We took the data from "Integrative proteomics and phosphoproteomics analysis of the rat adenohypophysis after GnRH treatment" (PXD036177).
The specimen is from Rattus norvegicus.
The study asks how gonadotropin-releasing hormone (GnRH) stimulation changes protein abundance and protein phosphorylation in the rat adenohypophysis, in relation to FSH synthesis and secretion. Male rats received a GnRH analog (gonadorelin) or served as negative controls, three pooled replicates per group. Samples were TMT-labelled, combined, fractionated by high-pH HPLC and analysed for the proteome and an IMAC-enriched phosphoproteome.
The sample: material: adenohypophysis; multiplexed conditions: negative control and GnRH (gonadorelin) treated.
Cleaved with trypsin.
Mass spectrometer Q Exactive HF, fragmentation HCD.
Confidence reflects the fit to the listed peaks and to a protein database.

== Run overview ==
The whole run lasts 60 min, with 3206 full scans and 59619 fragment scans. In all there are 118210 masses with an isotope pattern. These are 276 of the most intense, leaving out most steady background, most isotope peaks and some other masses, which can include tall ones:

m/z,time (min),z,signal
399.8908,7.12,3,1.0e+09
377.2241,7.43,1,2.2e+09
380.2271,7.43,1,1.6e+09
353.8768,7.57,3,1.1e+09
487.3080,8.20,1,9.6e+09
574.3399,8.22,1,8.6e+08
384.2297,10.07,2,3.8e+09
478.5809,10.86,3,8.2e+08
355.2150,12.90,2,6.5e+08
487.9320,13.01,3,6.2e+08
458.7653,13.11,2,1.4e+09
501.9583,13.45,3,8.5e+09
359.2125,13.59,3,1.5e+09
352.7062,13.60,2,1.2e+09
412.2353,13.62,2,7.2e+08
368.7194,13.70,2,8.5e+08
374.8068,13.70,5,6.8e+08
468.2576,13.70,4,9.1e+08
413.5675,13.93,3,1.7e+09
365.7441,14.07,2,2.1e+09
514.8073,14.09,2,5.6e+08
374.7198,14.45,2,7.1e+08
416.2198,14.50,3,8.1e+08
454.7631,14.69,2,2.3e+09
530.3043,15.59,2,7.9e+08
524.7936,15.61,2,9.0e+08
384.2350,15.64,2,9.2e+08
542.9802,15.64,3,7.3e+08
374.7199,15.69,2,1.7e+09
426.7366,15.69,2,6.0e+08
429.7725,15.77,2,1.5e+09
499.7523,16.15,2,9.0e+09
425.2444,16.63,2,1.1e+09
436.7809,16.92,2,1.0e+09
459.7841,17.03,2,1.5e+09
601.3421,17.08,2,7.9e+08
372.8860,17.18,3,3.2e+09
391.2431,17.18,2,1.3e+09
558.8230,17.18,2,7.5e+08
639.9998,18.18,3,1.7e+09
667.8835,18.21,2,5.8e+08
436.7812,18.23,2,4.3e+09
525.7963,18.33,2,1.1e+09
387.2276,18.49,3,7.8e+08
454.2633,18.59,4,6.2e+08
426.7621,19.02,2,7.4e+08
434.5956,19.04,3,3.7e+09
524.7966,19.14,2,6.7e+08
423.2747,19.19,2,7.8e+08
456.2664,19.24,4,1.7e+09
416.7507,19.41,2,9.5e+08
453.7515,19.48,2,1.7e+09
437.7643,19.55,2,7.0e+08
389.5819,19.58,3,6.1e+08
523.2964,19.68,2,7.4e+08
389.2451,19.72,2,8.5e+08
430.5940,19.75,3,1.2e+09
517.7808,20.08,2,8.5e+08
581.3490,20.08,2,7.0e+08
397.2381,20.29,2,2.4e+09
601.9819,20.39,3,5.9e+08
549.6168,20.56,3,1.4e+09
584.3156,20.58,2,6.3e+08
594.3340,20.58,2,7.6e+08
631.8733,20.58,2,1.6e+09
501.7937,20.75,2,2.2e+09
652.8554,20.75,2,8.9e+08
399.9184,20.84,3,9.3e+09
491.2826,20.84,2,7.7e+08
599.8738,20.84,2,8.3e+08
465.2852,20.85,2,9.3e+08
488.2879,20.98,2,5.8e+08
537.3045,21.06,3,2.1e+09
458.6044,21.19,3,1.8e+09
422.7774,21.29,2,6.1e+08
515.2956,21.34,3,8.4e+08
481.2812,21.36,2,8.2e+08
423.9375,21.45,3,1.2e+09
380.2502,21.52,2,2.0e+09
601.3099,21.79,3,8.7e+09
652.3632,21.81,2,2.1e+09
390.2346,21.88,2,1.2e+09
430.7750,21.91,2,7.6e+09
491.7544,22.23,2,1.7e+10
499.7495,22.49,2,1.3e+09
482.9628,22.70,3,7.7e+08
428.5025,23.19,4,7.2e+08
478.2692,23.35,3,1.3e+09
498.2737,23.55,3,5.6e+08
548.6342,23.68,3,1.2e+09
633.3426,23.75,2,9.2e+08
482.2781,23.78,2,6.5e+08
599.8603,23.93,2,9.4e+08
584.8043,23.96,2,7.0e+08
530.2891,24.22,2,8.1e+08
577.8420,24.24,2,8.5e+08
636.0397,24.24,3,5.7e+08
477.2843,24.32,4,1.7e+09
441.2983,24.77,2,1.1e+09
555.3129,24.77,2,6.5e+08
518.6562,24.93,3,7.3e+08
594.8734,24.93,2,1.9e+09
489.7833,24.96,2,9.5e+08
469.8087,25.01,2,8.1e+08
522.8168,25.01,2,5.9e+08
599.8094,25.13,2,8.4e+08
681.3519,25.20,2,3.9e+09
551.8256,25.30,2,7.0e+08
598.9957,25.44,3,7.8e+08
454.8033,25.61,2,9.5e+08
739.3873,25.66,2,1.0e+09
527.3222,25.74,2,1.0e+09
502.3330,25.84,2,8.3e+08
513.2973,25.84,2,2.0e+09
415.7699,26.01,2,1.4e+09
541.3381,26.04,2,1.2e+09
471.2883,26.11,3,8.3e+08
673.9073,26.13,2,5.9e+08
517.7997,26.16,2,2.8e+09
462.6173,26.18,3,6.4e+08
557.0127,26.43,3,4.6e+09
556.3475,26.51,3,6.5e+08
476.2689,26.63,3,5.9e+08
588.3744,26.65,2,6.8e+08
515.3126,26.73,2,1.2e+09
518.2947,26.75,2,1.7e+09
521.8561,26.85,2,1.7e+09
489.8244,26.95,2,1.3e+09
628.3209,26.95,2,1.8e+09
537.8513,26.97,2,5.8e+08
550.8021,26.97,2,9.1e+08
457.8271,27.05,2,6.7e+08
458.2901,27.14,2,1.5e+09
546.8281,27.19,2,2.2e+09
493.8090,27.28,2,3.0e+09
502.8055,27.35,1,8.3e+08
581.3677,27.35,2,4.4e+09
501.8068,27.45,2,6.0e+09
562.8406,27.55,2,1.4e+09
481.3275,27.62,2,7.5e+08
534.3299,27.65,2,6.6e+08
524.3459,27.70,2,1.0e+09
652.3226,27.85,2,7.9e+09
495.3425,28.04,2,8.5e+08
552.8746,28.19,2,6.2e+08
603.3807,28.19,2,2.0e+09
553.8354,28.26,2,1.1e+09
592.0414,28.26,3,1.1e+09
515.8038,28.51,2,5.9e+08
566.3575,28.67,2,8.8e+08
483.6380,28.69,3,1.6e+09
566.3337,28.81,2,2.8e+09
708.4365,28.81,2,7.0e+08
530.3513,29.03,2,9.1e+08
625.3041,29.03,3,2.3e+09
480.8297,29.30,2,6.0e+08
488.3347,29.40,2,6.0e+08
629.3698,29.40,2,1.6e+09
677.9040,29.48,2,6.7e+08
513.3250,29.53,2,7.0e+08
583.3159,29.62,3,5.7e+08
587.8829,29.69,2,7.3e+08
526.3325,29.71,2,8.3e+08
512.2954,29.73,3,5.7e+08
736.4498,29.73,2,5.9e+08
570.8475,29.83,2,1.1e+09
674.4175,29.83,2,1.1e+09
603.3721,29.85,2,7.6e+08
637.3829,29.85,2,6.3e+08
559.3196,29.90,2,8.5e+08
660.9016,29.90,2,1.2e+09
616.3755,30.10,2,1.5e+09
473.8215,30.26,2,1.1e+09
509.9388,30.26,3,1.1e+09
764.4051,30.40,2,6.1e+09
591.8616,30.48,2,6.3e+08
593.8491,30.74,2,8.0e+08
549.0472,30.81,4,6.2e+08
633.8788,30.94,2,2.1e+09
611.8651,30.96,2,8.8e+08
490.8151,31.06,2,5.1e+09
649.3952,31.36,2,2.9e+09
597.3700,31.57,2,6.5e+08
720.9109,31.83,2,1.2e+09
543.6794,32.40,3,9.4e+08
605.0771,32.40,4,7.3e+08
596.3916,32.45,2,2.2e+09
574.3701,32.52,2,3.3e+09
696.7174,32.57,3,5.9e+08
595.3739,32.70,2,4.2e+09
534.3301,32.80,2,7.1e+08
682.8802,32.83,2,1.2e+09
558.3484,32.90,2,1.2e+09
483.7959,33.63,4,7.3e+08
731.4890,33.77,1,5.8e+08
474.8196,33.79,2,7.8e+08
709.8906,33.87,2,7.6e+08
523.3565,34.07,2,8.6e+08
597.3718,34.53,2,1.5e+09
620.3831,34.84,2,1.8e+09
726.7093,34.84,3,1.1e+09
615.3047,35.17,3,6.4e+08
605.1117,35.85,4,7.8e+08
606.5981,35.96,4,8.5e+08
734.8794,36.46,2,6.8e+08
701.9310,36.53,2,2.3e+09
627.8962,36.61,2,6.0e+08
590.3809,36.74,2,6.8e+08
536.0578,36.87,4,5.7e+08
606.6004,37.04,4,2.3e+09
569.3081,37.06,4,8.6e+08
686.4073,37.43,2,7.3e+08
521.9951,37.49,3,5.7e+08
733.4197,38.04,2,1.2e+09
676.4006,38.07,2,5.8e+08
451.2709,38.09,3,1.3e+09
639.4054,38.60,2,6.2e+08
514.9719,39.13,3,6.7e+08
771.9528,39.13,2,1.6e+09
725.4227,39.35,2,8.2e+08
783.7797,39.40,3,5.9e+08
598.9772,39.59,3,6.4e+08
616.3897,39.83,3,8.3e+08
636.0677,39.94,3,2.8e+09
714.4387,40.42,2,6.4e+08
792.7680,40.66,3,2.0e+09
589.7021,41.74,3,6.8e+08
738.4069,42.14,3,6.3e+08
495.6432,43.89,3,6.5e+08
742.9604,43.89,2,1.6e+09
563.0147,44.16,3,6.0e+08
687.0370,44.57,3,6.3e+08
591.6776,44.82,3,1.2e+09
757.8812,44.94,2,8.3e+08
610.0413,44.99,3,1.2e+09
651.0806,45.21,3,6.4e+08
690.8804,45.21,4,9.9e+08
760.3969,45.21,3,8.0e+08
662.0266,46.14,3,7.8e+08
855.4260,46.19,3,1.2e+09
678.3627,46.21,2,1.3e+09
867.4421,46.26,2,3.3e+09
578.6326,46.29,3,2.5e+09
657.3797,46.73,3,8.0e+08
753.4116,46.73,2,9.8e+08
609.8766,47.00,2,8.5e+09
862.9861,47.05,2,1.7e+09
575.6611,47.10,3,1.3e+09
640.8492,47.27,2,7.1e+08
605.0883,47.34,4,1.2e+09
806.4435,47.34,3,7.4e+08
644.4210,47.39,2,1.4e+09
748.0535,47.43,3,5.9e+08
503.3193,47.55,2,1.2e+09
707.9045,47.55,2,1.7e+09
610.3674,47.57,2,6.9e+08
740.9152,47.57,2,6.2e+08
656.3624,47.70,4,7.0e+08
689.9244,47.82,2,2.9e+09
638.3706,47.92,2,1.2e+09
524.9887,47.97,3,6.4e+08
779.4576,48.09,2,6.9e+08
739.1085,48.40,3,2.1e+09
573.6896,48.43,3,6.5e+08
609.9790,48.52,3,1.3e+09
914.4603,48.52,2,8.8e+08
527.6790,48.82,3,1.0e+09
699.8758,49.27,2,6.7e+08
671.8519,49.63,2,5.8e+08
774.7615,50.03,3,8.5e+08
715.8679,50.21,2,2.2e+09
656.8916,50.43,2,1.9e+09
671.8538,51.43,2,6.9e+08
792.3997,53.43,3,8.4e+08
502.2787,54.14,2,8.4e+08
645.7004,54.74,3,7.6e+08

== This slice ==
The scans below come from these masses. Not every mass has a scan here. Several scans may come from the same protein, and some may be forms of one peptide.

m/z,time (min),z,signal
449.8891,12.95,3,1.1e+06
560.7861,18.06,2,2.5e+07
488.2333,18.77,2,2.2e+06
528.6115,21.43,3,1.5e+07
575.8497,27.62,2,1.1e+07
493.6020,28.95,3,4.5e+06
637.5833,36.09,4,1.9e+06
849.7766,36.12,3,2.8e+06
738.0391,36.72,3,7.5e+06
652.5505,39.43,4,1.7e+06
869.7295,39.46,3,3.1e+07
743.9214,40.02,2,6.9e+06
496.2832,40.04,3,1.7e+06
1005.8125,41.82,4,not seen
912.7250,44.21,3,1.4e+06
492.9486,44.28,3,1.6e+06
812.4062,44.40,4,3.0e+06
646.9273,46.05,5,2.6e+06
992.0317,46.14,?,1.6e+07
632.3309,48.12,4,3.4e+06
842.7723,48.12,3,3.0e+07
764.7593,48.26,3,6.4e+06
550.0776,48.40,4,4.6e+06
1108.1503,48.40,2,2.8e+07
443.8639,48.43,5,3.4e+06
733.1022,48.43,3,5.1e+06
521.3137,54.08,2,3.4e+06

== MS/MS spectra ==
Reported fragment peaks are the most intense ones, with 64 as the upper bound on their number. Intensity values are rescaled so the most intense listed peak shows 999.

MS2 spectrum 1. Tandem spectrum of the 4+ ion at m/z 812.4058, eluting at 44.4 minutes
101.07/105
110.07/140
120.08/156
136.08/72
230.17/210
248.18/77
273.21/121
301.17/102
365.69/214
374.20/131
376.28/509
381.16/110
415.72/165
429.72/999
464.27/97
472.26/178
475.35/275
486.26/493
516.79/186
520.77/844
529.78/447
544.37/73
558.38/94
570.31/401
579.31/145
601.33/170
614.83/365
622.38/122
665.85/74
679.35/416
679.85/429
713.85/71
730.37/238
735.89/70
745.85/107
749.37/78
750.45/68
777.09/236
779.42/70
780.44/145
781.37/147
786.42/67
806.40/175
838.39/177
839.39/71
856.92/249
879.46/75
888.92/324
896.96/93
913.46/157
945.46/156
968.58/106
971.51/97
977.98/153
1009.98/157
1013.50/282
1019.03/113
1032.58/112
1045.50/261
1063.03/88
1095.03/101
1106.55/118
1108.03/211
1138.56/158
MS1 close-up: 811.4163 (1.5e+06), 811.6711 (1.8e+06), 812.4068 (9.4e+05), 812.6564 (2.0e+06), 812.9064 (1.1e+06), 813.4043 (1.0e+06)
Ion assignments: Imm-Q = 101.07; Imm-H = 110.07; Imm-F = 120.08; Imm-Y = 136.08; intact tag = 230.17; a1 = 273.21; b3²⁺ = 301.17; b4²⁺ = 365.69; y1 = 376.28; b5²⁺ = 429.72; b2 = 464.27; y2 = 475.35; b6²⁺ = 486.26; y7²⁺ = 516.79; b7-H2O²⁺ = 520.77; b7²⁺ = 529.78; y3-CH4SO = 558.38; b8-H2O²⁺ = 570.31; b8²⁺ = 579.31; b3 = 601.33; b9²⁺ = 614.83; y3 = 622.38; b10²⁺ = 679.35; b10²⁺+i = 679.85; y10-CH4SO²⁺ = 713.85; b4 = 730.37; b11²⁺ = 735.89; y10²⁺ = 745.85; y11-CH4SO²⁺ = 749.37; y11²⁺ = 781.37; b12²⁺ = 786.42; y12-CH4SO²⁺ = 806.40; y12²⁺ = 838.39; y13-CH4SO²⁺ = 856.92; y13²⁺ = 888.92; y14-CH4SO²⁺ = 913.46; y14²⁺ = 945.46; y7-CH4SO = 968.58; b6 = 971.51; y15-CH4SO²⁺ = 977.98; y15²⁺ = 1009.98; y16-CH4SO²⁺ = 1013.50; y7 = 1032.58; y16²⁺ = 1045.50; y17-CH4SO²⁺ = 1063.03; y17²⁺ = 1095.03; y18-CH4SO²⁺ = 1106.55; b17²⁺ = 1108.03; y18²⁺ = 1138.56
Suggested sequence: (tmt)-AYHEQLSVAEITNAC(cam)FEPANQM(ox)VK(tmt) plus a sodium ion in place of a proton (+21.982 Da), site not determined 0.90

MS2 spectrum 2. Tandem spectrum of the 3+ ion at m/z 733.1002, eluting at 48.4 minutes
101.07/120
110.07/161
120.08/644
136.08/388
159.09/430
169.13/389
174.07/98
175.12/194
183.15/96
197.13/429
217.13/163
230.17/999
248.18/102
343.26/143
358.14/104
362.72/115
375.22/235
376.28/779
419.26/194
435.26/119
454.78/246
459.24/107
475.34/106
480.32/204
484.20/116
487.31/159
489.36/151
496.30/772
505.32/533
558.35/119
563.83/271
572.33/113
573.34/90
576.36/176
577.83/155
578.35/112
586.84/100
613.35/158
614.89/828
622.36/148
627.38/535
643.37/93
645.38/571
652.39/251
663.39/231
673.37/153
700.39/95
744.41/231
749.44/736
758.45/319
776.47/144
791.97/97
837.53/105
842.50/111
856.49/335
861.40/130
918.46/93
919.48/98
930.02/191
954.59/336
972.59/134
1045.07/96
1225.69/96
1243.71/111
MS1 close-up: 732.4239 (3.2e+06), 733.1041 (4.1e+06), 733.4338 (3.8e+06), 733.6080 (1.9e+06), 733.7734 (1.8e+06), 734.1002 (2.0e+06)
Ion assignments: no assignments
Suggested sequence: no reliable match

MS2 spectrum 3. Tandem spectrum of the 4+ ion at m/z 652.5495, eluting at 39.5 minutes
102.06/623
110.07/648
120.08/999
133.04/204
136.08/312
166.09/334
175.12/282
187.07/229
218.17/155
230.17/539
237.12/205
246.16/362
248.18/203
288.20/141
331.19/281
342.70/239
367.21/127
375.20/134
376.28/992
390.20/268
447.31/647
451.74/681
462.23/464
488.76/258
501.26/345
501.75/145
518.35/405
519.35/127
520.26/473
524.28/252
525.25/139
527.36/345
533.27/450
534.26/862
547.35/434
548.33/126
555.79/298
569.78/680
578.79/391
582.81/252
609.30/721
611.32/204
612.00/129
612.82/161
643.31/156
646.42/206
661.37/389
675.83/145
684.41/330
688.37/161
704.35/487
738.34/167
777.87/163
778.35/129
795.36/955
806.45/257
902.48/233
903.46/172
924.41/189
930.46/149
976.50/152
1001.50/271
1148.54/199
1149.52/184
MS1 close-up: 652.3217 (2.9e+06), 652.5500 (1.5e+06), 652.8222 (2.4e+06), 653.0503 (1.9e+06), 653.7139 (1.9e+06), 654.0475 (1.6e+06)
Ion assignments: Imm-E = 102.06; Imm-H = 110.07; Imm-F = 120.08; Imm-Y = 136.08; y1 = 175.12; internal GE = 187.07; intact tag = 230.17; y2 = 246.16; b4²⁺ = 342.70; y3 = 375.20; b5²⁺ = 451.74; y4 = 462.23; a3 = 519.35; b6-H2O²⁺ = 524.28; b6²⁺ = 533.27; b3 = 547.35; b7²⁺ = 582.81; y5 = 609.30; b8²⁺ = 611.32; b9²⁺ = 675.83; b4 = 684.41; b10²⁺ = 704.35; y6 = 738.34; b11²⁺ = 777.87; y7-NH3 = 778.35; y7 = 795.36; b5 = 902.48; y8 = 924.41
Suggested sequence: (tmt)-AFVHW(diox)YVGEGM(ox)EEGEFSEAR 0.90

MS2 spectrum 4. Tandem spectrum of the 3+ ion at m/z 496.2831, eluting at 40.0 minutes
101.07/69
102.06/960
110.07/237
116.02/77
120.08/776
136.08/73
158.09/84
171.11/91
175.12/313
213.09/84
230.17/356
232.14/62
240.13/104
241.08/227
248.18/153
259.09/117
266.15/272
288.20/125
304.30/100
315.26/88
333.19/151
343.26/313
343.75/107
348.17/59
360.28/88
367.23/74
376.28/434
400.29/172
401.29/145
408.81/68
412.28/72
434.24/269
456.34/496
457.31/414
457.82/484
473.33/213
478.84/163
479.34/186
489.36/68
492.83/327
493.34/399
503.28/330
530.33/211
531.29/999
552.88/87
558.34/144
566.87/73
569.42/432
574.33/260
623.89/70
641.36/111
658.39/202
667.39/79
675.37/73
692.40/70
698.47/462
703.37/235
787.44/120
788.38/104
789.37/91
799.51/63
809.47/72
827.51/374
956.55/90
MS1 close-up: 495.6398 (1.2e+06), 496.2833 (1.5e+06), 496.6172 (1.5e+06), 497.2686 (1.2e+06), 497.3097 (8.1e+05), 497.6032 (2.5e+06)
Ion assignments: Imm-E = 102.06; y1-NH3 = 158.09; y1 = 175.12; intact tag = 230.17; y2 = 232.14; y5²⁺ = 266.15; a1 = 315.26; y3 = 333.19; b1 = 343.26; y4 = 434.24; b2 = 456.34; y5 = 531.29; b3 = 569.42; b4 = 698.47; y7 = 789.37; a5 = 799.51; b5 = 827.51; b6 = 956.55
Suggested sequence: (tmt)-LLLEEEPTTGR 0.99
Apparently also in the isolation window: (tmt)-LC(cam)AEEQELLR (3+, m/z 497.27): y2 = 288.20; y3 = 401.29; b2 = 503.28; y4 = 530.33; b3 = 574.33; y5 = 658.39; b4 = 703.37; y6 = 787.44

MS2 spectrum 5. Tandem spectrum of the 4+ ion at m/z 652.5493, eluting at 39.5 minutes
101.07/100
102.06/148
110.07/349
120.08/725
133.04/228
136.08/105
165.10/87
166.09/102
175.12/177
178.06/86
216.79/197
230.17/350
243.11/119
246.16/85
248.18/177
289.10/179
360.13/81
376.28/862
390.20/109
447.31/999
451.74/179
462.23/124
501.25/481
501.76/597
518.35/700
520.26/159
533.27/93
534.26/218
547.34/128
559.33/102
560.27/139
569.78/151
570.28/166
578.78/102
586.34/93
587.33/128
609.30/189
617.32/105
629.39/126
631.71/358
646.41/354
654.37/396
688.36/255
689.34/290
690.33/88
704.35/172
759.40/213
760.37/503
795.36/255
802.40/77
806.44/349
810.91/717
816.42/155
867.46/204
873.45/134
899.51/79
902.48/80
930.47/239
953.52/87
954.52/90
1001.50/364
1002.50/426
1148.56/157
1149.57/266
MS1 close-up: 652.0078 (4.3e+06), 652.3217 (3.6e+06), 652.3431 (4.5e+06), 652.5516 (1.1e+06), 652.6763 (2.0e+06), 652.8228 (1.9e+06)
Ion assignments: Imm-E = 102.06; Imm-H = 110.07; Imm-F = 120.08; Imm-Y = 136.08; y1 = 175.12; intact tag = 230.17; y2 = 246.16; b5²⁺ = 451.74; y4 = 462.23; b6²⁺ = 533.27; b3 = 547.34; y5 = 609.30; b10²⁺ = 704.35; y7 = 795.36; b5 = 902.48
Suggested sequence: (tmt)-AFVHW(diox)YVGEGM(ox)EEGEFSEAR 0.40

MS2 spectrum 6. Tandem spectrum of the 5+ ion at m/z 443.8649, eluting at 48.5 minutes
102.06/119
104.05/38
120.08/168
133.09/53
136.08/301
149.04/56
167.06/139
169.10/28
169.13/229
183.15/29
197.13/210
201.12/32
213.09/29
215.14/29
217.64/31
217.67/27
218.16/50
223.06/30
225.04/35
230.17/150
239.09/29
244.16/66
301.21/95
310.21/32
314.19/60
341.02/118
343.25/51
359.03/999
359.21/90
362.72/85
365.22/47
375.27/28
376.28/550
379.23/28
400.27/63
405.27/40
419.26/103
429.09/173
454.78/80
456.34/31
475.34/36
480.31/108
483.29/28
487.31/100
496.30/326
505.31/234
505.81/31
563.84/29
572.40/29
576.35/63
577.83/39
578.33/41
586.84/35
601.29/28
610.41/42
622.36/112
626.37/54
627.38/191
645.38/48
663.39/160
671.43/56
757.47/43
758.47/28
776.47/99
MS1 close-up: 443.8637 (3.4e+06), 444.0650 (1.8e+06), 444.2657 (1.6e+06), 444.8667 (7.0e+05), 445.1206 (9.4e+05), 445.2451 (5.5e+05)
Ion assignments: Imm-E = 102.06; Imm-F = 120.08; Imm-Y = 136.08; internal AP = 169.10; internal PV-CO = 169.13; internal PV = 197.13; internal IS = 201.12; intact tag = 230.17; y2-H2O²⁺ = 244.16; internal PVI = 310.21; b3²⁺ = 314.19; b1 = 343.25; b4²⁺ = 362.72; y1 = 376.28; b5²⁺ = 419.26; b6²⁺ = 454.78; b2 = 480.31; y2-H2O = 487.31; b7-H2O²⁺ = 496.30; y2 = 505.31; y3 = 576.35; b8-H2O²⁺ = 577.83; b8-H2O²⁺+i = 578.33; b8²⁺ = 586.84; b9²⁺ = 622.36; b3 = 627.38; y4-H2O = 645.38; y4 = 663.39; y5-H2O = 758.47; y5 = 776.47
Suggested sequence: (tmt)-IHFPLATYAPVISAEK(tmt) 0.99

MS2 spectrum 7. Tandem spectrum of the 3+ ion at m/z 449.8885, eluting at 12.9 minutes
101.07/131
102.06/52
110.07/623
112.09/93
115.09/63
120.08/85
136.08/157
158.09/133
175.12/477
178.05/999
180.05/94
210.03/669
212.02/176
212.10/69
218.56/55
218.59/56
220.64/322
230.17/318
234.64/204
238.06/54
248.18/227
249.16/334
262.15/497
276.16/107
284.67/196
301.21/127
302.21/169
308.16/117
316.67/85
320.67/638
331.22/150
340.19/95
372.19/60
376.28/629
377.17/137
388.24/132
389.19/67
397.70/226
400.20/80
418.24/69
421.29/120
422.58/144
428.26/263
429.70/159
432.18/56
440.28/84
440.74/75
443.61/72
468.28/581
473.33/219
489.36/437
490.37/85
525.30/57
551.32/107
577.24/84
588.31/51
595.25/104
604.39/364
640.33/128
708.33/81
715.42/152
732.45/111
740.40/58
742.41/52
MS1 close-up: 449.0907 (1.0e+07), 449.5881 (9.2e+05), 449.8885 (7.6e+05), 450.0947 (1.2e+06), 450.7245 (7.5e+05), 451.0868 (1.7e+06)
Ion assignments: Imm-H = 110.07; Imm-R-NH3 = 112.09; y1-NH3 = 158.09; y1 = 175.12; intact tag = 230.17; y2 = 262.15; b4²⁺ = 320.67; b2 = 388.24; b3 = 525.30; y4-H2O = 577.24; y4 = 595.25; b4 = 640.33; y5 = 708.33
Suggested sequence: (tmt)-GTHDLW(diox)DSR 0.90

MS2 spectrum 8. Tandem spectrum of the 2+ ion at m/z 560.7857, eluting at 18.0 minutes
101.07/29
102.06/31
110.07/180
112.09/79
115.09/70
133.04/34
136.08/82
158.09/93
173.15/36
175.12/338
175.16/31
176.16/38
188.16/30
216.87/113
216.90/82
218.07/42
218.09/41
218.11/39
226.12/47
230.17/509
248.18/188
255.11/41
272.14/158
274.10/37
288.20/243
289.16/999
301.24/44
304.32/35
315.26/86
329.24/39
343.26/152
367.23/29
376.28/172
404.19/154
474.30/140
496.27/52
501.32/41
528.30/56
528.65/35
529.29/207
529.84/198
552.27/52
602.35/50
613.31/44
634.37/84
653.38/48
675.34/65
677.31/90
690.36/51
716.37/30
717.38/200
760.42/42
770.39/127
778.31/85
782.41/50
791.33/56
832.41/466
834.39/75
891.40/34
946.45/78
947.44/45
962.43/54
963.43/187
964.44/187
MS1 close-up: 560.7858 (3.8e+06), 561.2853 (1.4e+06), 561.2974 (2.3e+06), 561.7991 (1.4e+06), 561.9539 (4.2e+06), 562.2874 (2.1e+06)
Ion assignments: Imm-Q = 101.07; Imm-R-NH3 = 112.09; y1-NH3 = 158.09; y1 = 175.12; intact tag = 230.17; y2-NH3 = 272.14; y2 = 289.16; a1 = 315.26; b1 = 343.26; y3 = 404.19; b2 = 474.30; p-NH3²⁺ = 552.27; b3 = 602.35; b4 = 717.38; y6 = 778.31; b5 = 832.41; b6 = 946.45
Suggested sequence: (tmt)-LMQDDNR 0.99

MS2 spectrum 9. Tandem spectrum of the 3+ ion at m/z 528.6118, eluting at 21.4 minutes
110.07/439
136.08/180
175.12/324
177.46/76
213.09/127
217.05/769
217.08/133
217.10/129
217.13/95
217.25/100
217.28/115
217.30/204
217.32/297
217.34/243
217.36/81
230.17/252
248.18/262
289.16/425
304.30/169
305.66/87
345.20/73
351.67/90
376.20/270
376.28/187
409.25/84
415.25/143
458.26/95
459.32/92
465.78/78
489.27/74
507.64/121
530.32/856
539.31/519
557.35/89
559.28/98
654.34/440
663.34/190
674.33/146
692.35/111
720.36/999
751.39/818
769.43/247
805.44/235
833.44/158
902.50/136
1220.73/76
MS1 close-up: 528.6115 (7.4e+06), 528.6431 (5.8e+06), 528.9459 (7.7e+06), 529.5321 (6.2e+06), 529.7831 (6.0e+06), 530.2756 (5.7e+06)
Ion assignments: Imm-H = 110.07; y1 = 175.12; intact tag = 230.17; y7²⁺ = 376.20; b2 = 489.27; y5 = 539.31; b3-NH3 = 559.28; y6 = 654.34; b4 = 663.34; b5 = 720.36; y7 = 751.39; a6 = 805.44; b6 = 833.44
Suggested sequence: (tmt)-MQSSGIPDGGHIR 0.99

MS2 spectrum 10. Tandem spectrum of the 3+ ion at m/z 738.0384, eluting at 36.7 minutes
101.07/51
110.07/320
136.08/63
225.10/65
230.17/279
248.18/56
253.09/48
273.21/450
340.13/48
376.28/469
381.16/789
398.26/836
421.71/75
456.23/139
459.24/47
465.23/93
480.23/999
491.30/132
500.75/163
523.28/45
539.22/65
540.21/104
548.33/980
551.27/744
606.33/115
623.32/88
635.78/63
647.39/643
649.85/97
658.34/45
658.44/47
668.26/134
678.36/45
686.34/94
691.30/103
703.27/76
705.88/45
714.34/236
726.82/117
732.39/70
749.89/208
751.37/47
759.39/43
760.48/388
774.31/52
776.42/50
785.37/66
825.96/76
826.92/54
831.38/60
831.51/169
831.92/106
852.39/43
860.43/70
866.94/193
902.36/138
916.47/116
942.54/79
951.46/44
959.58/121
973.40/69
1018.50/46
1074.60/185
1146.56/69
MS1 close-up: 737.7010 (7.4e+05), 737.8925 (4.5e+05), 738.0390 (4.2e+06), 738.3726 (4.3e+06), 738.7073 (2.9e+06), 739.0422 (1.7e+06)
Ion assignments: Imm-Q = 101.07; Imm-H = 110.07; Imm-Y = 136.08; internal SH = 225.10; intact tag = 230.17; internal HD = 253.09; internal SHD = 340.13; y1 = 376.28; b1 = 381.16; b2 = 480.23; y2 = 491.30; a3 = 523.28; y3 = 548.33; b3 = 551.27; y9²⁺ = 606.33; y4 = 647.39; y10²⁺ = 649.85; a4 = 686.34; b10²⁺ = 691.30; b4 = 714.34; b11²⁺ = 726.82; y12²⁺ = 749.89; y5 = 760.48; b5 = 785.37; y6 = 831.51; y14²⁺ = 866.94; y15²⁺ = 916.47; y7-NH3 = 942.54; y7 = 959.58; y8 = 1074.60
Suggested sequence: (tmt)-C(triox)VAYAESHDQALVGDK(tmt) 0.90

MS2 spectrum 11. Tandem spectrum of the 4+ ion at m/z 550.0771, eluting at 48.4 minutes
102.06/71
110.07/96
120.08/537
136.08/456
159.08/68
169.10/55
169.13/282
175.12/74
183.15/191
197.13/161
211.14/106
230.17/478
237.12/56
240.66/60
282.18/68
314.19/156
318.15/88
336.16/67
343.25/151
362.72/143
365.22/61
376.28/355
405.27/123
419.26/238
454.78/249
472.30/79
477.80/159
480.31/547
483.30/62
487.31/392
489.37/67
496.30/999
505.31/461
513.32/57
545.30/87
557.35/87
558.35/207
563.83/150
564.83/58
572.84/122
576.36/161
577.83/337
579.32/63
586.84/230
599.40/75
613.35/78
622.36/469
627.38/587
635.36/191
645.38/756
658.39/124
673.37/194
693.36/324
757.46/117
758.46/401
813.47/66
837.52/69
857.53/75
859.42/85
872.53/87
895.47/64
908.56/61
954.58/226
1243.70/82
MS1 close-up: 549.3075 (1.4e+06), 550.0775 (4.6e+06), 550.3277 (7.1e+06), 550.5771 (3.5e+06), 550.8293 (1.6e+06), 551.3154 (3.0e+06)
Compared with scan 6, the neutral mass is about 18.01 Da lighter. Shared peaks include scan 6's b3, b3²⁺, b4²⁺, b5²⁺, b6²⁺, b8²⁺, b9²⁺ and y1. Moved by the same mass: that scan's y2 to 487.31, y3 to 558.35, y4 to 645.38, y5 to 758.46.
Ion assignments: Imm-H = 110.07; Imm-F = 120.08; Imm-Y = 136.08; internal SA = 159.08; internal AP = 169.10; internal PV-CO = 169.13; internal PL-CO = 183.15; internal PV = 197.13; internal PL = 211.14; intact tag = 230.17; b2²⁺ = 240.66; internal PLA = 282.18; b3²⁺ = 314.19; internal ATY-H2O = 318.15; internal ATY = 336.16; b1 = 343.25; b4²⁺ = 362.72; y1 = 376.28; b5²⁺ = 419.26; b6²⁺ = 454.78; y7²⁺ = 477.80; b2 = 480.31; y2 = 487.31; b7-H2O²⁺ = 496.30; b7²⁺ = 505.31; y8²⁺ = 513.32; y3 = 558.35; b8-H2O²⁺ = 577.83; internal PVISAE(-h2o) = 579.32; b8²⁺ = 586.84; b9-H2O²⁺ = 613.35; b9²⁺ = 622.36; b3 = 627.38; y4 = 645.38; y5 = 758.46; b5 = 837.52; y6 = 857.53; b6 = 908.56; y7 = 954.58; b9 = 1243.70
Suggested sequence: (tmt)-IHFPLATYAPVISAE(-h2o)K(tmt) 0.55; alternatively (tmt)-IHFPLATYAPVIS(-h2o)AEK(tmt) 0.30

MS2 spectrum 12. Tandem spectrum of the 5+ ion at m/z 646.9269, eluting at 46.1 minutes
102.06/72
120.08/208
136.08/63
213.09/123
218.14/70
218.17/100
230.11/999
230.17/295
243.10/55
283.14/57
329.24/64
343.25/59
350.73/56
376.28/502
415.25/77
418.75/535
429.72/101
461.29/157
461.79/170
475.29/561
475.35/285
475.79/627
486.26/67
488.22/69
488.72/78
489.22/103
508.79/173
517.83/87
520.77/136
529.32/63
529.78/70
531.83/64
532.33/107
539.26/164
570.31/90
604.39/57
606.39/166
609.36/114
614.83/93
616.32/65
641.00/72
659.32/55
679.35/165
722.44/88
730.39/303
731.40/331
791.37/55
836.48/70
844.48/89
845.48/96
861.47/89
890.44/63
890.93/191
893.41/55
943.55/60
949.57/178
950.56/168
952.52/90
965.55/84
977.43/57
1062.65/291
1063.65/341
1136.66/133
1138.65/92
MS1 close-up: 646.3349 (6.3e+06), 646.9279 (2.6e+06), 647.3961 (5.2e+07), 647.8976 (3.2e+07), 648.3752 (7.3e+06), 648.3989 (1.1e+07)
Ion assignments: Imm-E = 102.06; Imm-F = 120.08; Imm-Y = 136.08; intact tag = 230.17; internal PAN = 283.14; y1 = 376.28; b5²⁺ = 429.72; y2 = 475.35; b6²⁺ = 486.26; y7²⁺ = 508.79; b7-H2O²⁺ = 520.77; b7²⁺ = 529.78; b8-H2O²⁺ = 570.31; y3 = 606.39; b9²⁺ = 614.83; b10²⁺ = 679.35
Suggested sequence: (tmt)-AYHEQLSVAEITNAC(cam)FEPANQMVK(tmt) with a sodium ion in place of a proton (+21.982 Da) (unlocalised) 0.40

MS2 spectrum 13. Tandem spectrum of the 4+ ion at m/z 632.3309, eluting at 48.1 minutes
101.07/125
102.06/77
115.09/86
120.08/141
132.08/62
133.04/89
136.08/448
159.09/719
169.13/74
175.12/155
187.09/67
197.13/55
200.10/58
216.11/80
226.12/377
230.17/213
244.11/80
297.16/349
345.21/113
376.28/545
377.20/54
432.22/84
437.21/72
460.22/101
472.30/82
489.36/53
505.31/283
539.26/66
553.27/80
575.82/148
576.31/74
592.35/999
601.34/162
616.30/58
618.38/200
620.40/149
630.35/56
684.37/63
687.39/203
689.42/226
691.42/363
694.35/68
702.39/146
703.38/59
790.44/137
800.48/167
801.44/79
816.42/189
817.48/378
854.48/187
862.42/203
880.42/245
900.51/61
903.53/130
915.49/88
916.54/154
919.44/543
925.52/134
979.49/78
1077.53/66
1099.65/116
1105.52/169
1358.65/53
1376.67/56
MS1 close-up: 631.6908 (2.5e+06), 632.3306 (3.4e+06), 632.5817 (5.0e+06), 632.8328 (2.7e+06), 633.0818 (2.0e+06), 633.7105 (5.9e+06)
Ion assignments: Imm-Q = 101.07; Imm-E = 102.06; Imm-C(cam) = 133.04; Imm-Y = 136.08; Imm-W = 159.09; internal QA = 200.10; internal GW-CO = 216.11; internal PQ = 226.12; intact tag = 230.17; internal GW = 244.11; internal APQ = 297.16; y1 = 376.28; internal PQAY = 460.22; b2 = 472.30; y2 = 505.31; y8²⁺ = 575.82; y3 = 592.35; b3 = 601.34; b4-H2O = 684.37; y4 = 691.42; b4 = 702.39; y5 = 854.48; b5 = 862.42; b6 = 919.44; y6 = 925.52; a7 = 1077.53; b7 = 1105.52; b10-H2O = 1358.65; b10 = 1376.67
Suggested sequence: (tmt)-LEETC(cam)GWLSAPQAYVSEK(tmt) 0.99

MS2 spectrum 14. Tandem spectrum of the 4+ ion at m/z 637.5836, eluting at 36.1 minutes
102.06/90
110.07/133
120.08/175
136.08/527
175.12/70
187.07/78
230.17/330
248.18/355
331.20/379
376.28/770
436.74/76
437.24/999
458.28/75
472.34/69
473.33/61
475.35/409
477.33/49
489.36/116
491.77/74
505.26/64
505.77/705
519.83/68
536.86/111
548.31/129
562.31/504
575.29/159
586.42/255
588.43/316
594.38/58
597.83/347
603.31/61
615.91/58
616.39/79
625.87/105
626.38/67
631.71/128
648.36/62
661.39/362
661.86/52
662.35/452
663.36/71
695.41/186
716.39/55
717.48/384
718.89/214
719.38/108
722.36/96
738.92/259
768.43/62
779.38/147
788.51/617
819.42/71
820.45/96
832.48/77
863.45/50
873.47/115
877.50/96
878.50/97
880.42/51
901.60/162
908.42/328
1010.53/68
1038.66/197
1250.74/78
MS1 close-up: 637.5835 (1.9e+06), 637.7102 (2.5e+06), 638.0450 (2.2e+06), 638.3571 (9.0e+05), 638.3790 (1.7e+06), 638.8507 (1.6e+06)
Ion assignments: Imm-E = 102.06; Imm-F = 120.08; Imm-Y = 136.08; intact tag = 230.17; y1 = 376.28; y4²⁺ = 472.34; y2 = 489.36; y5²⁺ = 536.86; b3 = 575.29; y3 = 586.42; y6²⁺ = 594.38; y8²⁺ = 695.41; b4 = 722.36; y9²⁺ = 738.92; b5 = 779.38; y10²⁺ = 820.45; b6 = 908.42
Suggested sequence: (tmt)-DETFGEYSDSDEK(tmt)PLK(tmt) 0.99

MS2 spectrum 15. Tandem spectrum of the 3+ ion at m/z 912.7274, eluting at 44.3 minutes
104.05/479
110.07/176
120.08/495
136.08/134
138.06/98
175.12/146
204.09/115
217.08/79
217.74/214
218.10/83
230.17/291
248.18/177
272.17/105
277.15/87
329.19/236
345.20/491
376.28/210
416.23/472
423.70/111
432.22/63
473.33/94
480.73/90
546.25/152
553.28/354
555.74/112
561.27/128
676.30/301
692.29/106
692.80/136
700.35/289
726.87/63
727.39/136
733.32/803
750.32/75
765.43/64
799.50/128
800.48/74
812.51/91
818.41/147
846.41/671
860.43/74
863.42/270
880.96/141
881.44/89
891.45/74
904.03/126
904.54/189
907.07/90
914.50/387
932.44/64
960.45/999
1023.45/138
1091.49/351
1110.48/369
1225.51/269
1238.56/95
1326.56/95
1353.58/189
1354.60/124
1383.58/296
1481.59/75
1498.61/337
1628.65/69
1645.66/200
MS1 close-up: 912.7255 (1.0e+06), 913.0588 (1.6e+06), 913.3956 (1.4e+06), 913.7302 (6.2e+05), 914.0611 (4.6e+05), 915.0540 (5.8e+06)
Ion assignments: Imm-M = 104.05; Imm-H = 110.07; Imm-F = 120.08; Imm-Y = 136.08; y1 = 175.12; internal SE = 217.08; intact tag = 230.17; y2 = 272.17; y5²⁺ = 277.15; y3 = 329.19; b1 = 345.20; y4 = 416.23; y7²⁺ = 432.22; y5 = 553.28; y9²⁺ = 555.74; b3 = 561.27; b4 = 676.30; y12²⁺ = 692.29; y12²⁺+i = 692.80; y6 = 700.35; b5 = 733.32; a6 = 818.41; b6 = 846.41; y7 = 863.42; b7 = 960.45; y8 = 1023.45; b8 = 1091.49; y9 = 1110.48; y10 = 1225.51; b9 = 1238.56; y11 = 1326.56; b10 = 1353.58; y12 = 1383.58; y13 = 1498.61; y14-NH3 = 1628.65; y14 = 1645.66
Suggested sequence: (tmt)-N(deam)SEDGLNMFDGTDSC(cam)YFHSGPR 0.99

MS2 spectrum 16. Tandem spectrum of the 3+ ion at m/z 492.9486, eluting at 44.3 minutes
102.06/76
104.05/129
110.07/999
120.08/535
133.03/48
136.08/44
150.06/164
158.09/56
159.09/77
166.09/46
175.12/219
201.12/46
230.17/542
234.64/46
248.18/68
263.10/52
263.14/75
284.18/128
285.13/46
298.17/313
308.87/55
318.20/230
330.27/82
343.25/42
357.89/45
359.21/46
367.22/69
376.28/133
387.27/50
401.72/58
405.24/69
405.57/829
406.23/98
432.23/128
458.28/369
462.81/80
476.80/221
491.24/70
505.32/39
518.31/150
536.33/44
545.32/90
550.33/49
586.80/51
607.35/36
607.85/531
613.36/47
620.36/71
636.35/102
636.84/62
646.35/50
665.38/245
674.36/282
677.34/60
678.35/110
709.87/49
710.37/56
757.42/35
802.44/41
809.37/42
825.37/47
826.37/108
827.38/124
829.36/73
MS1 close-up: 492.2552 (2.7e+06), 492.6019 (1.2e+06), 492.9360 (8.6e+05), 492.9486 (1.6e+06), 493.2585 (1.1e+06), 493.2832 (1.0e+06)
Ion assignments: Imm-M = 104.05; Imm-H = 110.07; Imm-F = 120.08; y1 = 150.06; intact tag = 230.17; y2 = 263.14; b3²⁺ = 298.17; b1 = 343.25; b2 = 458.28; b4²⁺ = 476.80; b5²⁺ = 550.33; b6²⁺ = 607.85; internal K(tmt)FD = 620.36; internal DHK(tmt)F = 757.42
Suggested sequence: (tmt)-LDHK(tmt)FDLM 0.99

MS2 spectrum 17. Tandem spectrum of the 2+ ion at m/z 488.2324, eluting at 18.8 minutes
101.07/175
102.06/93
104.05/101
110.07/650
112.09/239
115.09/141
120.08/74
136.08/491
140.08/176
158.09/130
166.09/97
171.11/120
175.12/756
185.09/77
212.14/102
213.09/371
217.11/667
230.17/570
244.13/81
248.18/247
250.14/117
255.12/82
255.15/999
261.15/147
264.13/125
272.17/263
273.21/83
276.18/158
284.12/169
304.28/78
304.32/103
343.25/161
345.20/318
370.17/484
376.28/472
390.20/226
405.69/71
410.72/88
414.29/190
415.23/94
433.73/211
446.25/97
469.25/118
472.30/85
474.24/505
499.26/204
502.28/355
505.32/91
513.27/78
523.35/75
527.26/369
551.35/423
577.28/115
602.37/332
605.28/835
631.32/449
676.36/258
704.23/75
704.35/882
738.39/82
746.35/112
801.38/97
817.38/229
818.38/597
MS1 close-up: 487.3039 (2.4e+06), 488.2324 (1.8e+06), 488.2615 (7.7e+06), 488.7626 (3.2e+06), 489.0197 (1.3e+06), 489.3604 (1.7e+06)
Ion assignments: no assignments
Suggested sequence: no confident match

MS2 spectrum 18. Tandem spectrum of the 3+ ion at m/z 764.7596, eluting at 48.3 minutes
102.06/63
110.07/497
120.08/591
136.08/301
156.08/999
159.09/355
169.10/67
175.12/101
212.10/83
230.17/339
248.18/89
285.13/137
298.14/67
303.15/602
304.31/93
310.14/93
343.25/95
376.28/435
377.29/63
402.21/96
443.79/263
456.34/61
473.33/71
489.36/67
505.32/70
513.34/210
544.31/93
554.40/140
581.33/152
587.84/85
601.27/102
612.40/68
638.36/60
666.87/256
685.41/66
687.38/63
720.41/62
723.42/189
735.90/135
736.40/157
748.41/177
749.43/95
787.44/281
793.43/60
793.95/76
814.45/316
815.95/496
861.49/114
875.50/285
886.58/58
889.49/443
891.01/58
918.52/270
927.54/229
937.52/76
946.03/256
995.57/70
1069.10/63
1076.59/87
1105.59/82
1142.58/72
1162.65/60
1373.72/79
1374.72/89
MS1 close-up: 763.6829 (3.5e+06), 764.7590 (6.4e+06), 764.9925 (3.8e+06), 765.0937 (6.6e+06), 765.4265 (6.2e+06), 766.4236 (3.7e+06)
Ion assignments: Imm-H = 110.07; Imm-F = 120.08; y1 = 156.08; intact tag = 230.17; y2-H2O = 285.13; y2 = 303.15; y3 = 402.21; b4²⁺ = 443.79; b6²⁺ = 587.84; b7²⁺ = 638.36; b8²⁺ = 666.87; b9²⁺ = 723.42; b10²⁺ = 787.44; b11²⁺ = 815.95; b4 = 886.58; b12²⁺ = 889.49; b13-NH3²⁺ = 937.52; b13²⁺ = 946.03; b14²⁺ = 995.57; b15²⁺ = 1069.10
Suggested sequence: (tmt)-K(tmt)LADQC(cam)TGLQGFLVFH 0.99

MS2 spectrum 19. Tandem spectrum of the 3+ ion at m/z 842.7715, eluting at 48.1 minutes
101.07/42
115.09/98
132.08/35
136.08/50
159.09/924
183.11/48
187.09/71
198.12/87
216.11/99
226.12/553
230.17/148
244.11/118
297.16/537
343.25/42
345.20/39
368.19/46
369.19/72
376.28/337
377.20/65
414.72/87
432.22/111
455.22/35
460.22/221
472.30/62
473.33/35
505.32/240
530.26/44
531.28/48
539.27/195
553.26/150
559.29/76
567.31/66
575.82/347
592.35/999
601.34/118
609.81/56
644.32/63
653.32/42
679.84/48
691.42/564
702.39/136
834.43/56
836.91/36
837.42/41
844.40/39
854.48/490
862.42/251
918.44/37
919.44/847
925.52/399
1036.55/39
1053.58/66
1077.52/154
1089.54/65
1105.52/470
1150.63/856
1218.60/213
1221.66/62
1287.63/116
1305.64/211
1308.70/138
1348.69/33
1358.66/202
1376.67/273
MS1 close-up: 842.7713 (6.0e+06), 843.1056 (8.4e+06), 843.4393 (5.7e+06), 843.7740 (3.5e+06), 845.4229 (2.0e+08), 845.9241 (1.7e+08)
The same neutral mass as scan 13, at another charge and at about the same time. The peaks in common include that scan's b10, y1, y2, y3, y4, y5, y6 and y8²⁺.
Ion assignments: Imm-Q = 101.07; Imm-Y = 136.08; Imm-W = 159.09; internal PQ-CO = 198.12; internal GW-CO = 216.11; internal PQ = 226.12; intact tag = 230.17; internal GW = 244.11; internal APQ = 297.16; b1 = 343.25; internal APQA = 368.19; y1 = 376.28; internal PQAY = 460.22; b2 = 472.30; y2 = 505.32; internal PQAYV = 559.29; y8-NH3²⁺ = 567.31; y8²⁺ = 575.82; y3 = 592.35; b3 = 601.34; y4 = 691.42; b4 = 702.39; a5 = 834.43; b5-H2O = 844.40; y5 = 854.48; b5 = 862.42; b6 = 919.44; y6 = 925.52; y7-NH3 = 1036.55; y7 = 1053.58; a7 = 1077.52; b7 = 1105.52; y8 = 1150.63; b8 = 1218.60; y9 = 1221.66; b9-H2O = 1287.63; b9 = 1305.64; y10 = 1308.70; b10-H2O = 1358.66; b10 = 1376.67
Suggested sequence: (tmt)-LEETC(cam)GWLSAPQAYVSEK(tmt) 0.99

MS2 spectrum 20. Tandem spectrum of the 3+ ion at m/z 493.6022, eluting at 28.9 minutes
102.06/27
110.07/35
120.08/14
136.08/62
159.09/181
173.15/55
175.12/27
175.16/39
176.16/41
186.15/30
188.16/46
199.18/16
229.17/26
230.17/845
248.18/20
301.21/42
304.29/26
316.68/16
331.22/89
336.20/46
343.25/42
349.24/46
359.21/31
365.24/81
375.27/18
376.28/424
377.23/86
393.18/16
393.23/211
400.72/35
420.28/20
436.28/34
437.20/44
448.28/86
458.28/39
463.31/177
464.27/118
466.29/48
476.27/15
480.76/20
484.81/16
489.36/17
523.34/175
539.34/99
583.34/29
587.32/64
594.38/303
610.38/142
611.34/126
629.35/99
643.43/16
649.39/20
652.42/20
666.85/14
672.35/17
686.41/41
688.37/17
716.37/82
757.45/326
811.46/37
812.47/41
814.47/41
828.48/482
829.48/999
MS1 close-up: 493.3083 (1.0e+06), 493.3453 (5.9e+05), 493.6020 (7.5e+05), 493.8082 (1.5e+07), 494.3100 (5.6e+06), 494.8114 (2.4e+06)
Ion assignments: Imm-E = 102.06; Imm-W = 159.09; intact tag = 230.17; y3-NH3²⁺ = 316.68; a1 = 331.22; b1 = 359.21; y1 = 376.28; b2 = 458.28; y2 = 463.31; b3 = 587.32; y3 = 649.39; a4 = 688.37; b4 = 716.37
Suggested sequence: (tmt)-EVEENWSK(tmt) 0.99

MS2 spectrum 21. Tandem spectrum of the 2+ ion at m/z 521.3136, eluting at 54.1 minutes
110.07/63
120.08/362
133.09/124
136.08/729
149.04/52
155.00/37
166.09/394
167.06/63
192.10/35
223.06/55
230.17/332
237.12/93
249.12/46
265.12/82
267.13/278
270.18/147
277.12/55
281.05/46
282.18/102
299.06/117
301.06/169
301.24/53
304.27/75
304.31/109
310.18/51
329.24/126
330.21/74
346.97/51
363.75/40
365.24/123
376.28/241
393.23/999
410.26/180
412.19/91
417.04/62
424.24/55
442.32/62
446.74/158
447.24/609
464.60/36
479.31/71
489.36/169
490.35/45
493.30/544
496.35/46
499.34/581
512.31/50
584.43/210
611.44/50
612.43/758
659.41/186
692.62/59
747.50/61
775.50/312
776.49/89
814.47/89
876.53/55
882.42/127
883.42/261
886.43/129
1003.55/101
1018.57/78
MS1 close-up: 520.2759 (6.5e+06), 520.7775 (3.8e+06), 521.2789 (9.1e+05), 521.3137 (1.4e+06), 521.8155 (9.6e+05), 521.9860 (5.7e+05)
Ion assignments: Imm-F = 120.08; Imm-Y = 136.08; y1 = 166.09; intact tag = 230.17; y2-H2O = 249.12; y2 = 267.13; a1 = 301.24; b1 = 329.24; y3-H2O = 412.19; b2 = 442.32; b3 = 499.34; a4 = 584.43; b4 = 612.43; a5 = 747.50; b5 = 775.50; b6 = 876.53
Suggested sequence: (tmt)-VLGIYTF 0.98

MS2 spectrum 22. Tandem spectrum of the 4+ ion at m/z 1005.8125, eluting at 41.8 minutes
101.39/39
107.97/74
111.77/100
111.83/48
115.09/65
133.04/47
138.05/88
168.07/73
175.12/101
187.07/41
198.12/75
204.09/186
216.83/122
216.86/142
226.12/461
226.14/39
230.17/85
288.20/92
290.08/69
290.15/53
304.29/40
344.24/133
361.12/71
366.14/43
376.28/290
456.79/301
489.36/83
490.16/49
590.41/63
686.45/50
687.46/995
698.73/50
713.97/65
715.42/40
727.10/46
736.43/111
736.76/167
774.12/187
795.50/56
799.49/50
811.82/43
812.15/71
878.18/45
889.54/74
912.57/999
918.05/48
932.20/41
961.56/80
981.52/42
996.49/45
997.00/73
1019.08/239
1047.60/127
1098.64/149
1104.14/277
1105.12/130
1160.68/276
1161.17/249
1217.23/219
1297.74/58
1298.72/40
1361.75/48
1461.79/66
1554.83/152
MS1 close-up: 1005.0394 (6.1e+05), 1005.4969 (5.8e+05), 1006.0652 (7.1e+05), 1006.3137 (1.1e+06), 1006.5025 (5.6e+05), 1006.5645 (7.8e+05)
Ion assignments: Imm-C(cam) = 133.04; internal EG = 187.07; internal PQ-CO = 198.12; internal PQ = 226.12; intact tag = 230.17; internal C(cam)E = 290.08; y4²⁺ = 344.24; internal C(cam)EA = 361.12; y1 = 376.28; y6²⁺ = 456.79; y2 = 489.36; internal C(cam)EAE = 490.16; y3 = 590.41; y4 = 687.46; b14³⁺ = 698.73; b7²⁺ = 713.97; b15³⁺ = 736.43; b15³⁺+i = 736.76; b16³⁺ = 774.12; b8²⁺ = 795.50; b17³⁺ = 811.82; b17³⁺+i = 812.15; b10²⁺ = 889.54; y6 = 912.57; b11²⁺ = 918.05; b13²⁺ = 1019.08; b14²⁺ = 1047.60; y8 = 1098.64; b15²⁺ = 1104.14; b16²⁺ = 1160.68; b17²⁺ = 1217.23; y10 = 1298.72; b19²⁺ = 1361.75; b21²⁺ = 1461.79; b23²⁺ = 1554.83
Suggested sequence: (tmt)-K(tmt)K(tmt)PQSAVYSTGSN(deam)GILLC(cam)EAEGEPQPTIK(tmt) 0.98

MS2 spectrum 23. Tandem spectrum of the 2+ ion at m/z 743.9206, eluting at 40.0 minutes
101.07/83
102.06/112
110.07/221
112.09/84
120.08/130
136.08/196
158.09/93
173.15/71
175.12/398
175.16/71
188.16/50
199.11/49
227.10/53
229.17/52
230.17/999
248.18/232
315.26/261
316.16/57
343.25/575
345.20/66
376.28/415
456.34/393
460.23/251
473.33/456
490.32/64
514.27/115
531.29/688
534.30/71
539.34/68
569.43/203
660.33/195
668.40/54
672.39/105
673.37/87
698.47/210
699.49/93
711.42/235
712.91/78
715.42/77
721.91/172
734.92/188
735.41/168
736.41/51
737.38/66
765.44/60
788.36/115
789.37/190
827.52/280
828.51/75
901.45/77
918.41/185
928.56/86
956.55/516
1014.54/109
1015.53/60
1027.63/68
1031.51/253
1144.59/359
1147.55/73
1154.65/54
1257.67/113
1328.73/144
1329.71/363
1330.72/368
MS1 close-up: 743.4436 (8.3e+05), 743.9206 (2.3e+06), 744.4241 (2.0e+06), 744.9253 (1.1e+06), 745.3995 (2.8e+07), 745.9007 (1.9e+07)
Same neutral mass as scan 4, in a different charge state and at about the same time. Shared peaks include that scan's b2, b3, b4, b5, b6, y1, y5 and y7.
Ion assignments: Imm-E = 102.06; Imm-R-NH3 = 112.09; y1-NH3 = 158.09; y1 = 175.12; internal PT = 199.11; internal EP = 227.10; intact tag = 230.17; a1 = 315.26; y3-NH3 = 316.16; b1 = 343.25; b2 = 456.34; y5-NH3 = 514.27; y5 = 531.29; b3 = 569.43; y6 = 660.33; b4 = 698.47; p-H2O²⁺ = 734.92; p-NH3²⁺ = 735.41; y7 = 789.37; b5 = 827.52; y8 = 918.41; a6 = 928.56; b6 = 956.55; y9 = 1031.51; y10 = 1144.59; b8 = 1154.65
Suggested sequence: (tmt)-LLLEEEPTTGR 0.99

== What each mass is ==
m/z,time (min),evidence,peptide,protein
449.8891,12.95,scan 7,(tmt)-GTHDLW(diox)DSR,Gbe1
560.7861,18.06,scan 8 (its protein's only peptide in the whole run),(tmt)-LMQDDNR,Man2a2 (rests on one peptide)
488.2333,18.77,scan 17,not assigned,-
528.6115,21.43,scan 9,(tmt)-MQSSGIPDGGHIR,Ubr4
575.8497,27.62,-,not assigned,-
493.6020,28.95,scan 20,(tmt)-EVEENWSK(tmt),Ubr4
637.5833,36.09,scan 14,(tmt)-DETFGEYSDSDEK(tmt)PLK(tmt),Chl1
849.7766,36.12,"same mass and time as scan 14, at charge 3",(tmt)-DETFGEYSDSDEK(tmt)PLK(tmt),Chl1
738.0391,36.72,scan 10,(tmt)-C(triox)VAYAESHDQALVGDK(tmt),Gbe1
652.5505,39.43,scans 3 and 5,(tmt)-AFVHW(diox)YVGEGM(ox)EEGEFSEAR,Tuba1a (or a close relative)
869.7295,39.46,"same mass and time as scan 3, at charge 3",(tmt)-AFVHW(diox)YVGEGM(ox)EEGEFSEAR,Tuba1a (or a close relative)
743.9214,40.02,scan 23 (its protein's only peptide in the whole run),(tmt)-LLLEEEPTTGR,Uimc1 (rests on one peptide)
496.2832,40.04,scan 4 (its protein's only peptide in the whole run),(tmt)-LLLEEEPTTGR,Uimc1 (rests on one peptide)
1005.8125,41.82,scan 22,(tmt)-K(tmt)K(tmt)PQSAVYSTGSN(deam)GILLC(cam)EAEGEPQPTIK(tmt),Chl1
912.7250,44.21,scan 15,(tmt)-N(deam)SEDGLNMFDGTDSC(cam)YFHSGPR,Gbe1
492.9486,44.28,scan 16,(tmt)-LDHK(tmt)FDLM,Tuba1a (or a close relative)
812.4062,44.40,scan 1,"(tmt)-AYHEQLSVAEITNAC(cam)FEPANQM(ox)VK(tmt) and a sodium ion in place of a proton (+21.982 Da), position not fixed by the fragments",Tuba1a (or a close relative)
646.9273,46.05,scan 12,(tmt)-AYHEQLSVAEITNAC(cam)FEPANQMVK(tmt) with a sodium ion in place of a proton (+21.982 Da); the site is not settled (only a guess),"Tuba1a (or a close relative), if the peptide is right"
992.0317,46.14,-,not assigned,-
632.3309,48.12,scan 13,(tmt)-LEETC(cam)GWLSAPQAYVSEK(tmt),Gbe1
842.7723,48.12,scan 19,(tmt)-LEETC(cam)GWLSAPQAYVSEK(tmt),Gbe1
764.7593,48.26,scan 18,(tmt)-K(tmt)LADQC(cam)TGLQGFLVFH,Tuba1a (or a close relative)
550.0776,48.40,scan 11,(tmt)-IHFPLATYAPVISAE(-h2o)K(tmt) (site uncertain),Tuba1a (or a close relative)
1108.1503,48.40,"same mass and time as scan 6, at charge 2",(tmt)-IHFPLATYAPVISAEK(tmt),Tuba1a (or a close relative)
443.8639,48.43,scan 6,(tmt)-IHFPLATYAPVISAEK(tmt),Tuba1a (or a close relative)
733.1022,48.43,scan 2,not assigned,-
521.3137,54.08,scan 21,(tmt)-VLGIYTF,Ubr4

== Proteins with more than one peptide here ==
- Scans 1, 3, 6, 11, 16 and 18: 5 peptides of Tubulin alpha-1A chain (Tuba1a, P68370). These scans cover residues 124-139, 265-304, 391-398 and 403-422 of its 451 residues. Each could also come from a close relative. Scans 5 and 12 may belong here too.
- Scans 7, 10, 13, 15 and 19: 4 peptides of 1,4-alpha-glucan branching enzyme (Gbe1, A0A0G2JTB2). These scans cover residues 295-325, 473-488 and 615-632 of its 727 residues.
- Scans 9, 20 and 21: 3 peptides of E3 ubiquitin-protein ligase UBR4 (Ubr4, Q2TL32). These scans cover residues 915-922, 2741-2753 and 4863-4869 of its 5194 residues.
- Scans 14 and 22: 2 peptides of Neural cell adhesion molecule L1-like protein (Chl1, M0RC17). These scans cover residues 350-378 and 1146-1161 of its 1224 residues.